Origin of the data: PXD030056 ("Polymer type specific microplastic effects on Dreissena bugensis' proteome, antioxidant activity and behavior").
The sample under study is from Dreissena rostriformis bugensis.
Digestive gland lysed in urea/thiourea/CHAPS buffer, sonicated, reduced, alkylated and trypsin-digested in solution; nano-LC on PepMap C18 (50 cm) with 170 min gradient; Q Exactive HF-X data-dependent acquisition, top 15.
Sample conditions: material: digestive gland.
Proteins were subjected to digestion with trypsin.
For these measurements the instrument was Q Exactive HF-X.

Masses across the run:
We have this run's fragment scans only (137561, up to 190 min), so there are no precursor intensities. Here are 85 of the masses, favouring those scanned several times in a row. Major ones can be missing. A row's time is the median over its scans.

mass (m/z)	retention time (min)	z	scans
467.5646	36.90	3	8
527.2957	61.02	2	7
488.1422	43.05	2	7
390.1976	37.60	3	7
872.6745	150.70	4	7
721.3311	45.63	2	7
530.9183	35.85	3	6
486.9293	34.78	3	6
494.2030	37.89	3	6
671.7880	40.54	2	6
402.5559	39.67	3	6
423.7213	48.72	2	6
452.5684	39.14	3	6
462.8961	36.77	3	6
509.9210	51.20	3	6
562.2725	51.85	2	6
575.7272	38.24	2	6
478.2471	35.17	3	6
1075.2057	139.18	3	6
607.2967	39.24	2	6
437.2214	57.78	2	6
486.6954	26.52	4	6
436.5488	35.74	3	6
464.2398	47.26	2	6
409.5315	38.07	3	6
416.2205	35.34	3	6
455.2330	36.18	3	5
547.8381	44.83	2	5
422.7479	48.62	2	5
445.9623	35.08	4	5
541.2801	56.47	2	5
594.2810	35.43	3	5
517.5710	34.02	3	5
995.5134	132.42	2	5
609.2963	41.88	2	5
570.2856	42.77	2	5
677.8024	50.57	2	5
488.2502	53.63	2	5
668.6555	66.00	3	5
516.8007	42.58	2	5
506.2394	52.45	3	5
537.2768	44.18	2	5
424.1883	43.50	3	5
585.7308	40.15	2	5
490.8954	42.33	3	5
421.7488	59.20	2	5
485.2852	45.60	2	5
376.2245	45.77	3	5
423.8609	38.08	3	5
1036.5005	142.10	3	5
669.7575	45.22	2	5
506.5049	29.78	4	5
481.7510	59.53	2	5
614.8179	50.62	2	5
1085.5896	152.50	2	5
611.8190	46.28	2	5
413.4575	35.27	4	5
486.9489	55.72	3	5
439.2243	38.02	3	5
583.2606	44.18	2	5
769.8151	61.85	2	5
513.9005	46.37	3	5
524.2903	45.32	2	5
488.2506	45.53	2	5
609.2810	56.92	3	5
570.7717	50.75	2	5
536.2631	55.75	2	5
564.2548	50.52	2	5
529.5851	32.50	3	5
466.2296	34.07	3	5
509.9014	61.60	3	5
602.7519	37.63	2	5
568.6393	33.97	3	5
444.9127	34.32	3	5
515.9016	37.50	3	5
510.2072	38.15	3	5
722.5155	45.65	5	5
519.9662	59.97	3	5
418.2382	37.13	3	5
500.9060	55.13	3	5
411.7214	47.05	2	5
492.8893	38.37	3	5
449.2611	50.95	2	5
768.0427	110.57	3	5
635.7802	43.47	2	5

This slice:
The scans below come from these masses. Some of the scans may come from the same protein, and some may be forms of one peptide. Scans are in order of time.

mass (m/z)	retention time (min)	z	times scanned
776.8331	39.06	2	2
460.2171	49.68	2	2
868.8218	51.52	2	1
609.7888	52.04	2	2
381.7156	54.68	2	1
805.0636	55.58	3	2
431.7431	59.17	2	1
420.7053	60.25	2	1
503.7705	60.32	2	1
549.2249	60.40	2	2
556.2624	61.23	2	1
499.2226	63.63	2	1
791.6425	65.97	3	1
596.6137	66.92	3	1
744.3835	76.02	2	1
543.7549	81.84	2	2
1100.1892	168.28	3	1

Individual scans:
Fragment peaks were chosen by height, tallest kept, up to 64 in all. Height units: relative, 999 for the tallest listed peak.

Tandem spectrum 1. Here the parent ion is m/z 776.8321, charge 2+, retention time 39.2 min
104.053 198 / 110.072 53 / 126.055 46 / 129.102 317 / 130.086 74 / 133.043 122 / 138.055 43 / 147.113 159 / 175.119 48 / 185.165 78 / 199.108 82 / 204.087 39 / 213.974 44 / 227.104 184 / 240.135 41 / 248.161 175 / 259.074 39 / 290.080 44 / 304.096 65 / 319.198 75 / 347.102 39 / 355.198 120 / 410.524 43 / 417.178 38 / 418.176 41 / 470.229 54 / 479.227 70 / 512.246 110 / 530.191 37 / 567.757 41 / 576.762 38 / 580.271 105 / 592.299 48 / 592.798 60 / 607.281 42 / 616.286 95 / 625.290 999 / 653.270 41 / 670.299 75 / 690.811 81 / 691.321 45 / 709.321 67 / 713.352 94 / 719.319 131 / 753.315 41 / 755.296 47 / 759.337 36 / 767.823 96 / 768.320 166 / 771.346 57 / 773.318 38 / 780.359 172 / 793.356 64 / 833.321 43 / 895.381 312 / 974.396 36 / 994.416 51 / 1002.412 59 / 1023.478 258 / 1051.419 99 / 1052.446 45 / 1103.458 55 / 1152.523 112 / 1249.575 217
Identified fragments:
147.113 → y_1
994.416 → y_9
1051.419 → y_10
129.102 → y_1-H2O
130.086 → y_1-NH3
753.315 → b_7-NH3
185.165 → a_2
767.823 → precursor-H2O++
768.320 → precursor-NH3++
133.043 → imm C(cam)
Proposed peptide: VIC(+57.02)EGPNC(+57.02)GTSGC(+71.04)K 0.35
From: Uncharacterized protein (DPMN_031324, A0A9D4RH80, Dreissena polymorpha), if the peptide is right

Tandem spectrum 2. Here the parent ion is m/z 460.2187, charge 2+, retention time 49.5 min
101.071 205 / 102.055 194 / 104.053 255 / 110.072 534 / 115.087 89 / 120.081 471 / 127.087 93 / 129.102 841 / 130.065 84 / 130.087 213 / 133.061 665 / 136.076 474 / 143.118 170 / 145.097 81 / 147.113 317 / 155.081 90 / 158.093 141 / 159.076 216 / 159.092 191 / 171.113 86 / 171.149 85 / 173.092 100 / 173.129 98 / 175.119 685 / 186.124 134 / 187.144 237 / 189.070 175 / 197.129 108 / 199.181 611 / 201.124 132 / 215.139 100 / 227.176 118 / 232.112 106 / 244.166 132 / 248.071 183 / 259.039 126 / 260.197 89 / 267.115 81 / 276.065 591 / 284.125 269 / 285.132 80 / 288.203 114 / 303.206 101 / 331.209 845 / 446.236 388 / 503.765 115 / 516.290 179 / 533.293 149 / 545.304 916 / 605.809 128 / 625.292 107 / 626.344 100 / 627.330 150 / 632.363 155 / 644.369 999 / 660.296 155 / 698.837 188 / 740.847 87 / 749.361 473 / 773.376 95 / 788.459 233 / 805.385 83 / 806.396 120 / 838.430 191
Identified fragments:
175.119 → y_1
331.209 → y_3
446.236 → y_4
545.304 → y_5
644.369 → y_6
276.065 → b_2
158.093 → y_1-NH3
248.071 → a_2
Proposed peptide: DC(+57.02)VVDGVR 0.99
From: Uncharacterized protein (DPMN_031324, A0A9D4RH80, Dreissena polymorpha)

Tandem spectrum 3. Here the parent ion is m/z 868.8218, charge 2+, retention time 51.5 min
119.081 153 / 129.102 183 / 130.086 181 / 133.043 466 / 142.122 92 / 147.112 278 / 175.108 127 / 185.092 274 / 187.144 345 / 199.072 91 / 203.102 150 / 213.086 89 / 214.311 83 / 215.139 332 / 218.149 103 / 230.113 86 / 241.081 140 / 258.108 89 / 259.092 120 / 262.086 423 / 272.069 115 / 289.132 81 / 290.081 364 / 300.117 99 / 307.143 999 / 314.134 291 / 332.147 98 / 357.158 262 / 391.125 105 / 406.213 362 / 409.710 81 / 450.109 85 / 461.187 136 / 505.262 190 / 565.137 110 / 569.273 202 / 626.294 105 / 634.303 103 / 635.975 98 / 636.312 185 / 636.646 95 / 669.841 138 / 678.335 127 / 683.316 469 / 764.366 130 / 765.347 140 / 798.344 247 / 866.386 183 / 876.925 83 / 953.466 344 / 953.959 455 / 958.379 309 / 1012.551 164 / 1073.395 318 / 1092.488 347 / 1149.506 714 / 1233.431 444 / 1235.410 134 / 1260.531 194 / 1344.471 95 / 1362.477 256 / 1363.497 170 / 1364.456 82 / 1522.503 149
Identified fragments: nothing assigned
Proposed peptide: unidentified

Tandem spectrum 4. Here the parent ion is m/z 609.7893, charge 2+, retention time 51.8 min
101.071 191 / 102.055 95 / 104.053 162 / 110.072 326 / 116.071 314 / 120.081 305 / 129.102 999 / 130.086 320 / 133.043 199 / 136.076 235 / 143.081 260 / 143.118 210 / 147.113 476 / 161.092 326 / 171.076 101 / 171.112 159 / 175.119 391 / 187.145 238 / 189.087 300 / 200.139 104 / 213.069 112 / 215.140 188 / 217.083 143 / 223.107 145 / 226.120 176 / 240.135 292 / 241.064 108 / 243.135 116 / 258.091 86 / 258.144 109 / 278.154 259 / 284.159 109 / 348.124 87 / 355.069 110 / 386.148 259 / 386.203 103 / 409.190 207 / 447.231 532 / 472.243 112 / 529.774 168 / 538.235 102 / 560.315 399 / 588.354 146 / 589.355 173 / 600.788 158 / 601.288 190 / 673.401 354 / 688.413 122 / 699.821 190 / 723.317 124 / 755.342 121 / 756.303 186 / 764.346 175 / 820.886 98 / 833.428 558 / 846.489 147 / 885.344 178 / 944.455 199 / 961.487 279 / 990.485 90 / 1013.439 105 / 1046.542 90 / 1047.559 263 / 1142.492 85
Identified fragments:
175.119 → y_1
447.231 → y_4
560.315 → y_5
673.401 → y_6
833.428 → y_7
961.487 → y_8
529.774 → y_9++
258.091 → b_2
386.148 → b_3
944.455 → y_8-NH3
472.243 → y_8-H2O++
133.043 → a_1
600.788 → precursor-H2O++
386.203 → int. IGNT
101.071 → imm Q
601.288 → precursor-H2O++ iso1
Proposed peptide: C(+57.02)PQC(+57.02)LIGNTR 0.99
From: Uncharacterized protein (DPMN_031324, A0A9D4RH80, Dreissena polymorpha)

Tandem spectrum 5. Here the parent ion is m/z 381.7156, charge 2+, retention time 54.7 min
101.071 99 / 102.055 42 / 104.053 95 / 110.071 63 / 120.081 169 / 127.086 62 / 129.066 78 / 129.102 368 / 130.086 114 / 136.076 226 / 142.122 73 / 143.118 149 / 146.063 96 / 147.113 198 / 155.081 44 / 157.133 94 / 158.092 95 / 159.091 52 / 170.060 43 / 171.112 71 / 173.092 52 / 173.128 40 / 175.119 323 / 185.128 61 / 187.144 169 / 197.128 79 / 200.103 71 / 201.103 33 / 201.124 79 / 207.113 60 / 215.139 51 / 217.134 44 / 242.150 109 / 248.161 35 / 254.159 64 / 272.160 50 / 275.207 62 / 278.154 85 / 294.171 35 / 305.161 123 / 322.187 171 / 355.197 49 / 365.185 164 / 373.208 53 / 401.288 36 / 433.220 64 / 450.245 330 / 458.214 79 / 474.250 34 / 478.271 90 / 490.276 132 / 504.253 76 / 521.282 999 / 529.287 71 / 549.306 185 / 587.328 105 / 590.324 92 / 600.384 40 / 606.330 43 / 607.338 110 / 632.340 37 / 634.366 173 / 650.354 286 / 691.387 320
Identified fragments:
175.119 → y_1
322.187 → y_2
450.245 → y_3
521.282 → y_4
634.366 → y_5
691.387 → y_6
129.066 → b_2
242.150 → b_3
158.092 → y_1-NH3
305.161 → y_2-NH3
433.220 → y_3-NH3
504.253 → y_4-NH3
101.071 → a_2
143.118 → int. GL-CO
157.133 → int. LA-CO
171.112 → int. GL
185.128 → int. LA
200.103 → int. AQ
120.081 → imm F
Proposed peptide: AGLAQFR 0.99
From: Uncharacterized protein (DPMN_031324, A0A9D4RH80, Dreissena polymorpha)

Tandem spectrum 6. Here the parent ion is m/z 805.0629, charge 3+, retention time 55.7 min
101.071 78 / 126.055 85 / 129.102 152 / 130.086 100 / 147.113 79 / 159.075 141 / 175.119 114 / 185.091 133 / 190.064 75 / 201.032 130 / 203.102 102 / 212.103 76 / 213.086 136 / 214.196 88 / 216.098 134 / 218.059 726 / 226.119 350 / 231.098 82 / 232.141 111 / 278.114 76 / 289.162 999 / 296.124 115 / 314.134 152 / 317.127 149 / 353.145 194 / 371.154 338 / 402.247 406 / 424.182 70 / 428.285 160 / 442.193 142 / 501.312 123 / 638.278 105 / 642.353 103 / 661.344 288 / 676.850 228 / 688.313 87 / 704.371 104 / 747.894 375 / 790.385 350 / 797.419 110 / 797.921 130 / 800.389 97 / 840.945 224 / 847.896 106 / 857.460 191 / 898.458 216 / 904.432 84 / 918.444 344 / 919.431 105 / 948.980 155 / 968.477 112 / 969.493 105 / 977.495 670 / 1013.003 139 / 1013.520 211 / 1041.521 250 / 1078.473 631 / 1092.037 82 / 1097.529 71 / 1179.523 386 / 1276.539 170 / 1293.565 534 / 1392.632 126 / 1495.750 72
Identified fragments:
175.119 → y_1
232.141 → y_2
289.162 → y_3
402.247 → y_4
501.312 → y_5
661.344 → y_6
790.385 → y_7
918.444 → y_8
1078.473 → y_9
1179.523 → y_10
317.127 → int. GC(+57.02)V
101.071 → imm Q
Proposed peptide: KVC(+57.02)TLARGC(+57.02)VSTC(+57.02)QEC(+57.02)VIGGR as its M+2 isotope 0.90
From: Uncharacterized protein (DPMN_031324, A0A9D4RH80, Dreissena polymorpha)

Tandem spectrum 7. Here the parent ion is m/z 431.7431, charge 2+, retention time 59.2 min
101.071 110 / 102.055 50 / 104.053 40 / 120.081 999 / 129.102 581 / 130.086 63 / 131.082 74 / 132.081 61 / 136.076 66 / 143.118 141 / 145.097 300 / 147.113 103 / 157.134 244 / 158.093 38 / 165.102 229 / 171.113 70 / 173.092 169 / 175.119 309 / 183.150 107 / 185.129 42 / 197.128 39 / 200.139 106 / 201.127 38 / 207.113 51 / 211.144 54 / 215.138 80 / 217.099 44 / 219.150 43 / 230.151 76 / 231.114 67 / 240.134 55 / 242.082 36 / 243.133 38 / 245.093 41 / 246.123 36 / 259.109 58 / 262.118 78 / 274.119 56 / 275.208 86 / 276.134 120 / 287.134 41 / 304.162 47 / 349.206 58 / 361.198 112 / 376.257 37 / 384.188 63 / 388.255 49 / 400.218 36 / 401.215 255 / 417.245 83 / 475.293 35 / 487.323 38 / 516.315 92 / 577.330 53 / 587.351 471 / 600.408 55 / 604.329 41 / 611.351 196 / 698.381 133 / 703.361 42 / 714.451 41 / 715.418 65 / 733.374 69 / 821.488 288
Identified fragments:
175.119 → y_1
304.162 → y_2
417.245 → y_3
516.315 → y_4
587.351 → y_5
715.418 → y_6
276.134 → b_2
158.093 → y_1-NH3
287.134 → y_2-NH3
400.218 → y_3-NH3
698.381 → y_6-NH3
349.206 → y_6-H2O++
259.109 → b_2-NH3
101.071 → imm Q
102.055 → imm E
120.081 → imm F
Proposed peptide: FQAVLER 0.99
From: Uncharacterized protein (DPMN_031324, A0A9D4RH80, Dreissena polymorpha)

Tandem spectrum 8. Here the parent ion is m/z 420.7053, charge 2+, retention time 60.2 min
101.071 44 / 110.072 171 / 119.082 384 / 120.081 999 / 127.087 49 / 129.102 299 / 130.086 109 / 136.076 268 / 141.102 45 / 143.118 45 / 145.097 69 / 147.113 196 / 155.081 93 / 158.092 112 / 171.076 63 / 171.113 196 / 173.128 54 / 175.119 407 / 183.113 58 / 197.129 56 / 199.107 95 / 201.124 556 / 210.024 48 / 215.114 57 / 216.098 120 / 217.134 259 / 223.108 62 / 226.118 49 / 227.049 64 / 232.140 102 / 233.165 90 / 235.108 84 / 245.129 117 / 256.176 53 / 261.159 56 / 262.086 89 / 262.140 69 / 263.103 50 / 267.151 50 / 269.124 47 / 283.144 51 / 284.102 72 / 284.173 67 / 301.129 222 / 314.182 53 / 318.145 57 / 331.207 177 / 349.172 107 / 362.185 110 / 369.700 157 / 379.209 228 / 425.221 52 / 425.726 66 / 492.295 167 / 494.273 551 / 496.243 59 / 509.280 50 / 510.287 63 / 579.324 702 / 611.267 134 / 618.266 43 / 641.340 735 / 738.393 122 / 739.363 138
Identified fragments:
175.119 → y_1
232.140 → y_2
379.209 → y_3
492.295 → y_4
579.324 → y_5
739.363 → y_6
262.086 → b_2
158.092 → y_1-NH3
215.114 → y_2-NH3
362.185 → y_3-NH3
120.081 → imm F
Proposed peptide: TC(+57.02)SLFGR 0.50; else TC(+57.02)SIFGR 0.50
From: Uncharacterized protein (DPMN_031324, A0A9D4RH80, Dreissena polymorpha)

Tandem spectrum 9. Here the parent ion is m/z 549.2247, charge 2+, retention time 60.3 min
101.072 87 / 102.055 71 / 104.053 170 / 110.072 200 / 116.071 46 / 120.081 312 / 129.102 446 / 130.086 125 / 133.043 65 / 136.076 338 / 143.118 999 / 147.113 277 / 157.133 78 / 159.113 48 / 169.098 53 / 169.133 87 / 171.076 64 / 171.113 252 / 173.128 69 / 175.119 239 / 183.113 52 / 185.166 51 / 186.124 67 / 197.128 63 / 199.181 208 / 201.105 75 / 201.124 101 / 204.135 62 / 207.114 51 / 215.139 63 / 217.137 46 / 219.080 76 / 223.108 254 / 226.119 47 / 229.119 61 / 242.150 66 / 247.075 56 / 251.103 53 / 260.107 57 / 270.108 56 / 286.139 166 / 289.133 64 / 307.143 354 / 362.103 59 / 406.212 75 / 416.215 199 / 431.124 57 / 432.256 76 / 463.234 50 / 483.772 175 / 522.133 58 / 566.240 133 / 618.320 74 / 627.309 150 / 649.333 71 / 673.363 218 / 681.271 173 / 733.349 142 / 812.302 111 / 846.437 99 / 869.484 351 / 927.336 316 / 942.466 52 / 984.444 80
Identified fragments:
147.113 → y_1
307.143 → y_2
406.212 → y_3
566.240 → y_4
681.271 → y_5
927.336 → y_7
171.113 → b_2
286.139 → b_3
129.102 → y_1-H2O
130.086 → y_1-NH3
289.133 → y_2-H2O
143.118 → a_2
362.103 → int. DMD
522.133 → int. DMDC(+57.02)
104.053 → imm M
133.043 → imm C(cam)
Proposed peptide: GIDMDC(+57.02)VC(+57.02)K 0.99
From: Uncharacterized protein (DPMN_031324, A0A9D4RH80, Dreissena polymorpha)

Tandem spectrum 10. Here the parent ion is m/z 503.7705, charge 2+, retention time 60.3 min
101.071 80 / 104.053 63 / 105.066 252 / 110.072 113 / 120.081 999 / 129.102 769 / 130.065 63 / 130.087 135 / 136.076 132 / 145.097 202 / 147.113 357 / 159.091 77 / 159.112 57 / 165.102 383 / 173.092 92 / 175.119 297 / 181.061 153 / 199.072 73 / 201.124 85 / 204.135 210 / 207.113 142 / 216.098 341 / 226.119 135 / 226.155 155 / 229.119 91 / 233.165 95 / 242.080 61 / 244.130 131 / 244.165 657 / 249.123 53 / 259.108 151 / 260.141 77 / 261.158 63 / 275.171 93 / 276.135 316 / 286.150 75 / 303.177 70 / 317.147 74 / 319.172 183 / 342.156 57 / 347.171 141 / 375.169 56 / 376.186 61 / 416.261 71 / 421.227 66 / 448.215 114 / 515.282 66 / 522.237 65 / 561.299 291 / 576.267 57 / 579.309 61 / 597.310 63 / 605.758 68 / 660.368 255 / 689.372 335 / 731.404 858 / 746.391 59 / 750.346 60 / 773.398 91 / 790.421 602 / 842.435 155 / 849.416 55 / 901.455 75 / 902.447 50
Identified fragments:
175.119 → y_1
319.172 → y_3
448.215 → y_4
561.299 → y_5
660.368 → y_6
731.404 → y_7
276.135 → b_2
347.171 → b_3
216.098 → y_4-NH3++
842.435 → y_8-NH3
421.227 → y_8-H2O++
259.108 → b_2-NH3
101.071 → imm Q
120.081 → imm F
Proposed peptide: FQAVLEGSR 0.99
From: Uncharacterized protein (DPMN_031324, A0A9D4RH80, Dreissena polymorpha)

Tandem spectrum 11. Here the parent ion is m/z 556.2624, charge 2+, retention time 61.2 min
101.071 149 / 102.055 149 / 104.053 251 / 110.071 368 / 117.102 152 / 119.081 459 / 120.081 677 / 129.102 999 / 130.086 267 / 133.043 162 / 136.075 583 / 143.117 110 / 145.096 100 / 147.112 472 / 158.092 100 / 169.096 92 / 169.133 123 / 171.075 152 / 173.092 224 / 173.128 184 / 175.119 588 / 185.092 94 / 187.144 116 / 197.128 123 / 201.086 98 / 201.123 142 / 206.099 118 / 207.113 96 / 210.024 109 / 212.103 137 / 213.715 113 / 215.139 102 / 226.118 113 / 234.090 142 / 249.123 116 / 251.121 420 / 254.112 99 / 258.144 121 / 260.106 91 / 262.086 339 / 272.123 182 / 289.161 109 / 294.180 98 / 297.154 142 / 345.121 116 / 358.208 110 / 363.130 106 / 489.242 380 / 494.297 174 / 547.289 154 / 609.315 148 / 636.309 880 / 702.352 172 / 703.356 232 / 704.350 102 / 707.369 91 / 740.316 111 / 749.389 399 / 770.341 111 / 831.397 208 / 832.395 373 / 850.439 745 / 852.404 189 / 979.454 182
Identified fragments:
175.119 → y_1
489.242 → y_4
636.309 → y_5
749.389 → y_6
850.439 → y_7
262.086 → b_2
363.130 → b_3
158.092 → y_1-NH3
345.121 → b_3-H2O
234.090 → a_2
101.071 → imm Q
102.055 → imm E
120.081 → imm F
133.043 → imm C(cam)
Proposed peptide: TC(+57.02)TIFGQER 0.99
From: Uncharacterized protein (DPMN_031324, A0A9D4RH80, Dreissena polymorpha)

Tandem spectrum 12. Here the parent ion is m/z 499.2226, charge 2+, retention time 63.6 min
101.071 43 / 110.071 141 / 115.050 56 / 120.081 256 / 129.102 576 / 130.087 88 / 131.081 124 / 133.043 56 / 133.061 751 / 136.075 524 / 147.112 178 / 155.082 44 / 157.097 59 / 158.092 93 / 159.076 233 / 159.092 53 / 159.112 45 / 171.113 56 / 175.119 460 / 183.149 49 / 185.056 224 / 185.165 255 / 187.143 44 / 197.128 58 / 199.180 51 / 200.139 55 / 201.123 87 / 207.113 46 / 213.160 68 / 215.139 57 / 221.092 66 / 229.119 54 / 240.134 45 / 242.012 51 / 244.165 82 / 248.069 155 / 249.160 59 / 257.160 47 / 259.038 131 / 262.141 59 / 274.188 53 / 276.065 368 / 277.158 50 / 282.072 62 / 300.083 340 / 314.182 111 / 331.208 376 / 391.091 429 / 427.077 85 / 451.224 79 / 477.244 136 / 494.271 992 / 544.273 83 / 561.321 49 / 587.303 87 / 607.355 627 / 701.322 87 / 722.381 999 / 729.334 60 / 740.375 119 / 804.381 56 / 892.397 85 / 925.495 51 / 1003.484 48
Identified fragments:
175.119 → y_1
274.188 → y_2
331.208 → y_3
494.271 → y_4
607.355 → y_5
722.381 → y_6
276.065 → b_2
391.091 → b_3
158.092 → y_1-NH3
257.160 → y_2-NH3
314.182 → y_3-NH3
477.244 → y_4-NH3
248.069 → a_2
129.102 → int. GV-CO
157.097 → int. GV
201.123 → int. DI-CO
221.092 → int. YG
229.119 → int. DI
133.043 → imm C(cam)
136.075 → imm Y
Proposed peptide: DC(+57.02)DIYGVR 0.99
From: Uncharacterized protein (DPMN_031324, A0A9D4RH80, Dreissena polymorpha)

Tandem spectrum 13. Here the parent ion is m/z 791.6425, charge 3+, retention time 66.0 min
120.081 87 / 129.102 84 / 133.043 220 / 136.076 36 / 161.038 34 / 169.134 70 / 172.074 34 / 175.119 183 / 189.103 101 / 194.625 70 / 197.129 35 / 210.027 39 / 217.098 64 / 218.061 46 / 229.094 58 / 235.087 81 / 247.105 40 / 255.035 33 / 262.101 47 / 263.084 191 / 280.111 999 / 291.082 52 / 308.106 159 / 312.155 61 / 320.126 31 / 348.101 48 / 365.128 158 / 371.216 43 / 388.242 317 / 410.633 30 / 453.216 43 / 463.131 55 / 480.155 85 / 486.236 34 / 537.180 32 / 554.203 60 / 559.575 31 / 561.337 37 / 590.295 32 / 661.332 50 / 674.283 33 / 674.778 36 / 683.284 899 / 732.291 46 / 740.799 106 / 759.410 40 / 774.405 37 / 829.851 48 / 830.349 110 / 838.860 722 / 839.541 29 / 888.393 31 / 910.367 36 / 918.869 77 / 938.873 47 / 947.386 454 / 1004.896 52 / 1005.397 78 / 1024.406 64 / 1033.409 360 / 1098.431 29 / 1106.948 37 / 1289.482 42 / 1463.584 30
Identified fragments:
175.119 → y_1
388.242 → y_3
194.625 → y_3++
453.216 → y_7++
683.284 → y_11++
740.799 → y_12++
838.860 → y_14++
918.869 → y_15++
947.386 → y_16++
1004.896 → y_17++
1033.409 → y_18++
1106.948 → y_19++
308.106 → b_2
365.128 → b_3
480.155 → b_4
537.180 → b_5
371.216 → y_3-NH3
888.393 → y_7-NH3
674.283 → y_11-H2O++
674.778 → y_11-NH3++
732.291 → y_12-NH3++
829.851 → y_14-H2O++
830.349 → y_14-NH3++
910.367 → y_15-NH3++
938.873 → y_16-NH3++
1024.406 → y_18-H2O++
1098.431 → y_19-NH3++
133.043 → a_1
280.111 → a_2
169.134 → int. PV-CO
197.129 → int. PV
218.061 → int. GC(+57.02)
312.155 → int. PVN(+0.98)
320.126 → int. FGD
120.081 → imm F
1005.397 → y_17++ iso1
Proposed peptide: C(+57.02)FGDGC(+57.02)PVN(+0.98)GC(+57.02)NEC(+57.02)EIDGRR 0.98
From: Uncharacterized protein (DPMN_031324, A0A9D4RH80, Dreissena polymorpha)

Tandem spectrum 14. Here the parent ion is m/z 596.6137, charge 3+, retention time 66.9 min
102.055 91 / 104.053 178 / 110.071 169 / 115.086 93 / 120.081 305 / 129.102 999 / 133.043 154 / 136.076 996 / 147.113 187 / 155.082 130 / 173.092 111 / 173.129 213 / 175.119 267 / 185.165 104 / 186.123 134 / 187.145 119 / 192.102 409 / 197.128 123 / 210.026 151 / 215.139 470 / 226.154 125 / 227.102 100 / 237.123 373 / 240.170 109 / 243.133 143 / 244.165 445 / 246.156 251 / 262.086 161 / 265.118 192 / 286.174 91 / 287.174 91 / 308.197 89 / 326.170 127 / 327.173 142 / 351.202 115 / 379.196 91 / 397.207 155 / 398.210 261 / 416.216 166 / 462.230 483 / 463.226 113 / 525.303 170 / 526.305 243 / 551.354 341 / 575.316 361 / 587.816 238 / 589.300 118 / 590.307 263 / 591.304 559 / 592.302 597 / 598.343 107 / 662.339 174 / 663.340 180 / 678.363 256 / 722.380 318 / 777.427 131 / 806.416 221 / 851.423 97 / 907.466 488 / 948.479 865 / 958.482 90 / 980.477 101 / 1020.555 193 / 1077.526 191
Identified fragments:
175.119 → y_1
246.156 → y_2
462.230 → y_4
575.316 → y_5
722.380 → y_6
851.423 → y_7
948.479 → y_8
1077.526 → y_9
265.118 → b_2
237.123 → a_2
287.174 → int. TGK
416.216 → int. TGKE
102.055 → imm E
120.081 → imm F
133.043 → imm C(cam)
136.076 → imm Y
Proposed peptide: YTC(+57.02)TGKEPEFLSEAR 0.99
From: Uncharacterized protein (DPMN_031324, A0A9D4RH80, Dreissena polymorpha)

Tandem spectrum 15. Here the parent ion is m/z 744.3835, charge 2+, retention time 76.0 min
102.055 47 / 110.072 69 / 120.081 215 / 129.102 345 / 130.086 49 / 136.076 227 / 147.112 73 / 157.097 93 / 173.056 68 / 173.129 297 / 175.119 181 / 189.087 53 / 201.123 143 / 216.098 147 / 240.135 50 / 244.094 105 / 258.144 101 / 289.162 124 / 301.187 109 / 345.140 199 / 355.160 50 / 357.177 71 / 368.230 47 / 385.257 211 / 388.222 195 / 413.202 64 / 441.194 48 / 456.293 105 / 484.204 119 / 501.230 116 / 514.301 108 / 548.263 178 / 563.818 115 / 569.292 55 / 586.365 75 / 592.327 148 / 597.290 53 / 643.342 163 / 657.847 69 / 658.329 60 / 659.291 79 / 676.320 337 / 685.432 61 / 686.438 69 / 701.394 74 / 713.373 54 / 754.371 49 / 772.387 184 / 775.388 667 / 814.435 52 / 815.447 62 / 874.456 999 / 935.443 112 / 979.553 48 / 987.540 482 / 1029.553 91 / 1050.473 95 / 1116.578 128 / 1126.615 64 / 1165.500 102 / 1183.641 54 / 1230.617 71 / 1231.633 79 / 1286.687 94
Identified fragments:
175.119 → y_1
289.162 → y_3
548.263 → y_5
676.320 → y_6
775.388 → y_7
874.456 → y_8
987.540 → y_9
1116.578 → y_10
1230.617 → y_11
157.097 → b_2
258.144 → b_3
501.230 → b_5
659.291 → y_6-NH3
240.135 → b_3-H2O
355.160 → b_4-NH3
484.204 → b_5-NH3
597.290 → b_6-NH3
129.102 → a_2
173.129 → int. VT-CO
201.123 → int. VT
216.098 → int. TN
244.094 → int. NE
345.140 → int. TNE
357.177 → int. NEI
102.055 → imm E
Proposed peptide: GVTNEIVVQC(+57.02)VGGR 0.99
From: Uncharacterized protein (DPMN_031324, A0A9D4RH80, Dreissena polymorpha)
Likely also present: C(+57.02)KGPGDTSNFDDYEEEPLR (3+, m/z 743.65): y_3 385.257, y_4 514.301, y_5 643.342, y_6 772.387, y_7 935.443, y_8 1050.473, y_9 1165.500

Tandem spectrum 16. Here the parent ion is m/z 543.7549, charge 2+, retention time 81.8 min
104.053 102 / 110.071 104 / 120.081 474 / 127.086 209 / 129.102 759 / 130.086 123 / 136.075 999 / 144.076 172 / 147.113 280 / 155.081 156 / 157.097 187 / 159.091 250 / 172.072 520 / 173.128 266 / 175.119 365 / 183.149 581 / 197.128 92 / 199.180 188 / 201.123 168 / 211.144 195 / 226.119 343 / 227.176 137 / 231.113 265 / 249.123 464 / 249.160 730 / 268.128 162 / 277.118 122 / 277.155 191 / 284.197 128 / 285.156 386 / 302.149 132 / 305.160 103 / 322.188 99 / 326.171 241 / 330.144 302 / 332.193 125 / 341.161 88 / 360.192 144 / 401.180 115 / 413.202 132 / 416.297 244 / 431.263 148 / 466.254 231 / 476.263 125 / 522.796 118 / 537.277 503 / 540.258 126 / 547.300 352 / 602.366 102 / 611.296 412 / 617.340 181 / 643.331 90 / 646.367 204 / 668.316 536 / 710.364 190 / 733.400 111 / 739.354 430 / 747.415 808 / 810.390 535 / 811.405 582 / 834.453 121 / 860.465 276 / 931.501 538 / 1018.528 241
Identified fragments:
175.119 → y_1
322.188 → y_2
537.277 → y_4
668.316 → y_5
739.354 → y_6
810.390 → y_7
277.118 → b_2
305.160 → y_2-NH3
330.144 → b_3-H2O
401.180 → b_4-H2O
249.123 → a_2
104.053 → imm M
120.081 → imm F
Proposed peptide: EFAAMSQFR 0.99
From: Uncharacterized protein (DPMN_031324, A0A9D4RH80, Dreissena polymorpha)

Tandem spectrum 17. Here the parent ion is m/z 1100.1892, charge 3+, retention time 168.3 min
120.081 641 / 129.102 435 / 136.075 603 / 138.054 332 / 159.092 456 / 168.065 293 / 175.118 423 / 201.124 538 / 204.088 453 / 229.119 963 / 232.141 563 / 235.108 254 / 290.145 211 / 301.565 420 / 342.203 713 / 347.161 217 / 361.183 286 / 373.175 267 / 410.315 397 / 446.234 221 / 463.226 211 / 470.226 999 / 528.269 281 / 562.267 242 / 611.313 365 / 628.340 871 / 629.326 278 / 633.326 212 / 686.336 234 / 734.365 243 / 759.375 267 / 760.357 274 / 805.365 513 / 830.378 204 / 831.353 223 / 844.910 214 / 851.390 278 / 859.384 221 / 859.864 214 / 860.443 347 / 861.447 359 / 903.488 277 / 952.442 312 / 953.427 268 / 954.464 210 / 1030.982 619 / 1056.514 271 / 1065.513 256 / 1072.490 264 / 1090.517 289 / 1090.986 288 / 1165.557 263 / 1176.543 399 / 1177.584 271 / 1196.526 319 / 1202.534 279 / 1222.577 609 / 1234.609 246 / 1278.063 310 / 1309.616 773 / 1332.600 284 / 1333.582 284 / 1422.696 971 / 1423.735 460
Identified fragments: nothing assigned
Proposed peptide: not identified

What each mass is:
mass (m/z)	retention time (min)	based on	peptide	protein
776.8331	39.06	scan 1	VIC(+57.02)EGPNC(+57.02)GTSGC(+71.04)K (only a guess)	Uncharacterized protein (A0A9D4RH80), if the peptide is right
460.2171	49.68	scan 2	DC(+57.02)VVDGVR	Uncharacterized protein (A0A9D4RH80)
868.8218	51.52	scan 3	unassigned	-
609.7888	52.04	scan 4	C(+57.02)PQC(+57.02)LIGNTR	Uncharacterized protein (A0A9D4RH80)
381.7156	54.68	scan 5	AGLAQFR	Uncharacterized protein (A0A9D4RH80)
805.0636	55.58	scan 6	KVC(+57.02)TLARGC(+57.02)VSTC(+57.02)QEC(+57.02)VIGGR as its M+2 isotope	Uncharacterized protein (A0A9D4RH80)
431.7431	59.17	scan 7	FQAVLER	Uncharacterized protein (A0A9D4RH80)
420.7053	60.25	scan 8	TC(+57.02)SLFGR (I or L uncertain)	Uncharacterized protein (A0A9D4RH80)
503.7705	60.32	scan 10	FQAVLEGSR	Uncharacterized protein (A0A9D4RH80)
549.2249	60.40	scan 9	GIDMDC(+57.02)VC(+57.02)K	Uncharacterized protein (A0A9D4RH80)
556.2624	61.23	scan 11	TC(+57.02)TIFGQER	Uncharacterized protein (A0A9D4RH80)
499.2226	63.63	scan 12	DC(+57.02)DIYGVR	Uncharacterized protein (A0A9D4RH80)
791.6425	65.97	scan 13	C(+57.02)FGDGC(+57.02)PVN(+0.98)GC(+57.02)NEC(+57.02)EIDGRR	Uncharacterized protein (A0A9D4RH80)
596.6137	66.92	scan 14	YTC(+57.02)TGKEPEFLSEAR	Uncharacterized protein (A0A9D4RH80)
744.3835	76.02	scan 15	GVTNEIVVQC(+57.02)VGGR	Uncharacterized protein (A0A9D4RH80)
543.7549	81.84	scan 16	EFAAMSQFR	Uncharacterized protein (A0A9D4RH80)
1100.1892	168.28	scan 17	unassigned	-

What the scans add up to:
- Scans 2, 4, 5, 6, 7, 8, 9, 10, 11, 12, 13, 14, 15 and 16: 14 peptides of Uncharacterized protein (DPMN_031324, A0A9D4RH80, Dreissena polymorpha). These scans cover residues 278-284, 364-377, 395-403, 566-572, 802-810, 860-867, 1038-1045, 1302-1311, 1318-1326, 1427-1433, 1508-1528, 2003-2022, 2152-2160 and 2599-2613 of its 3067 residues. Scan 1 may belong here too.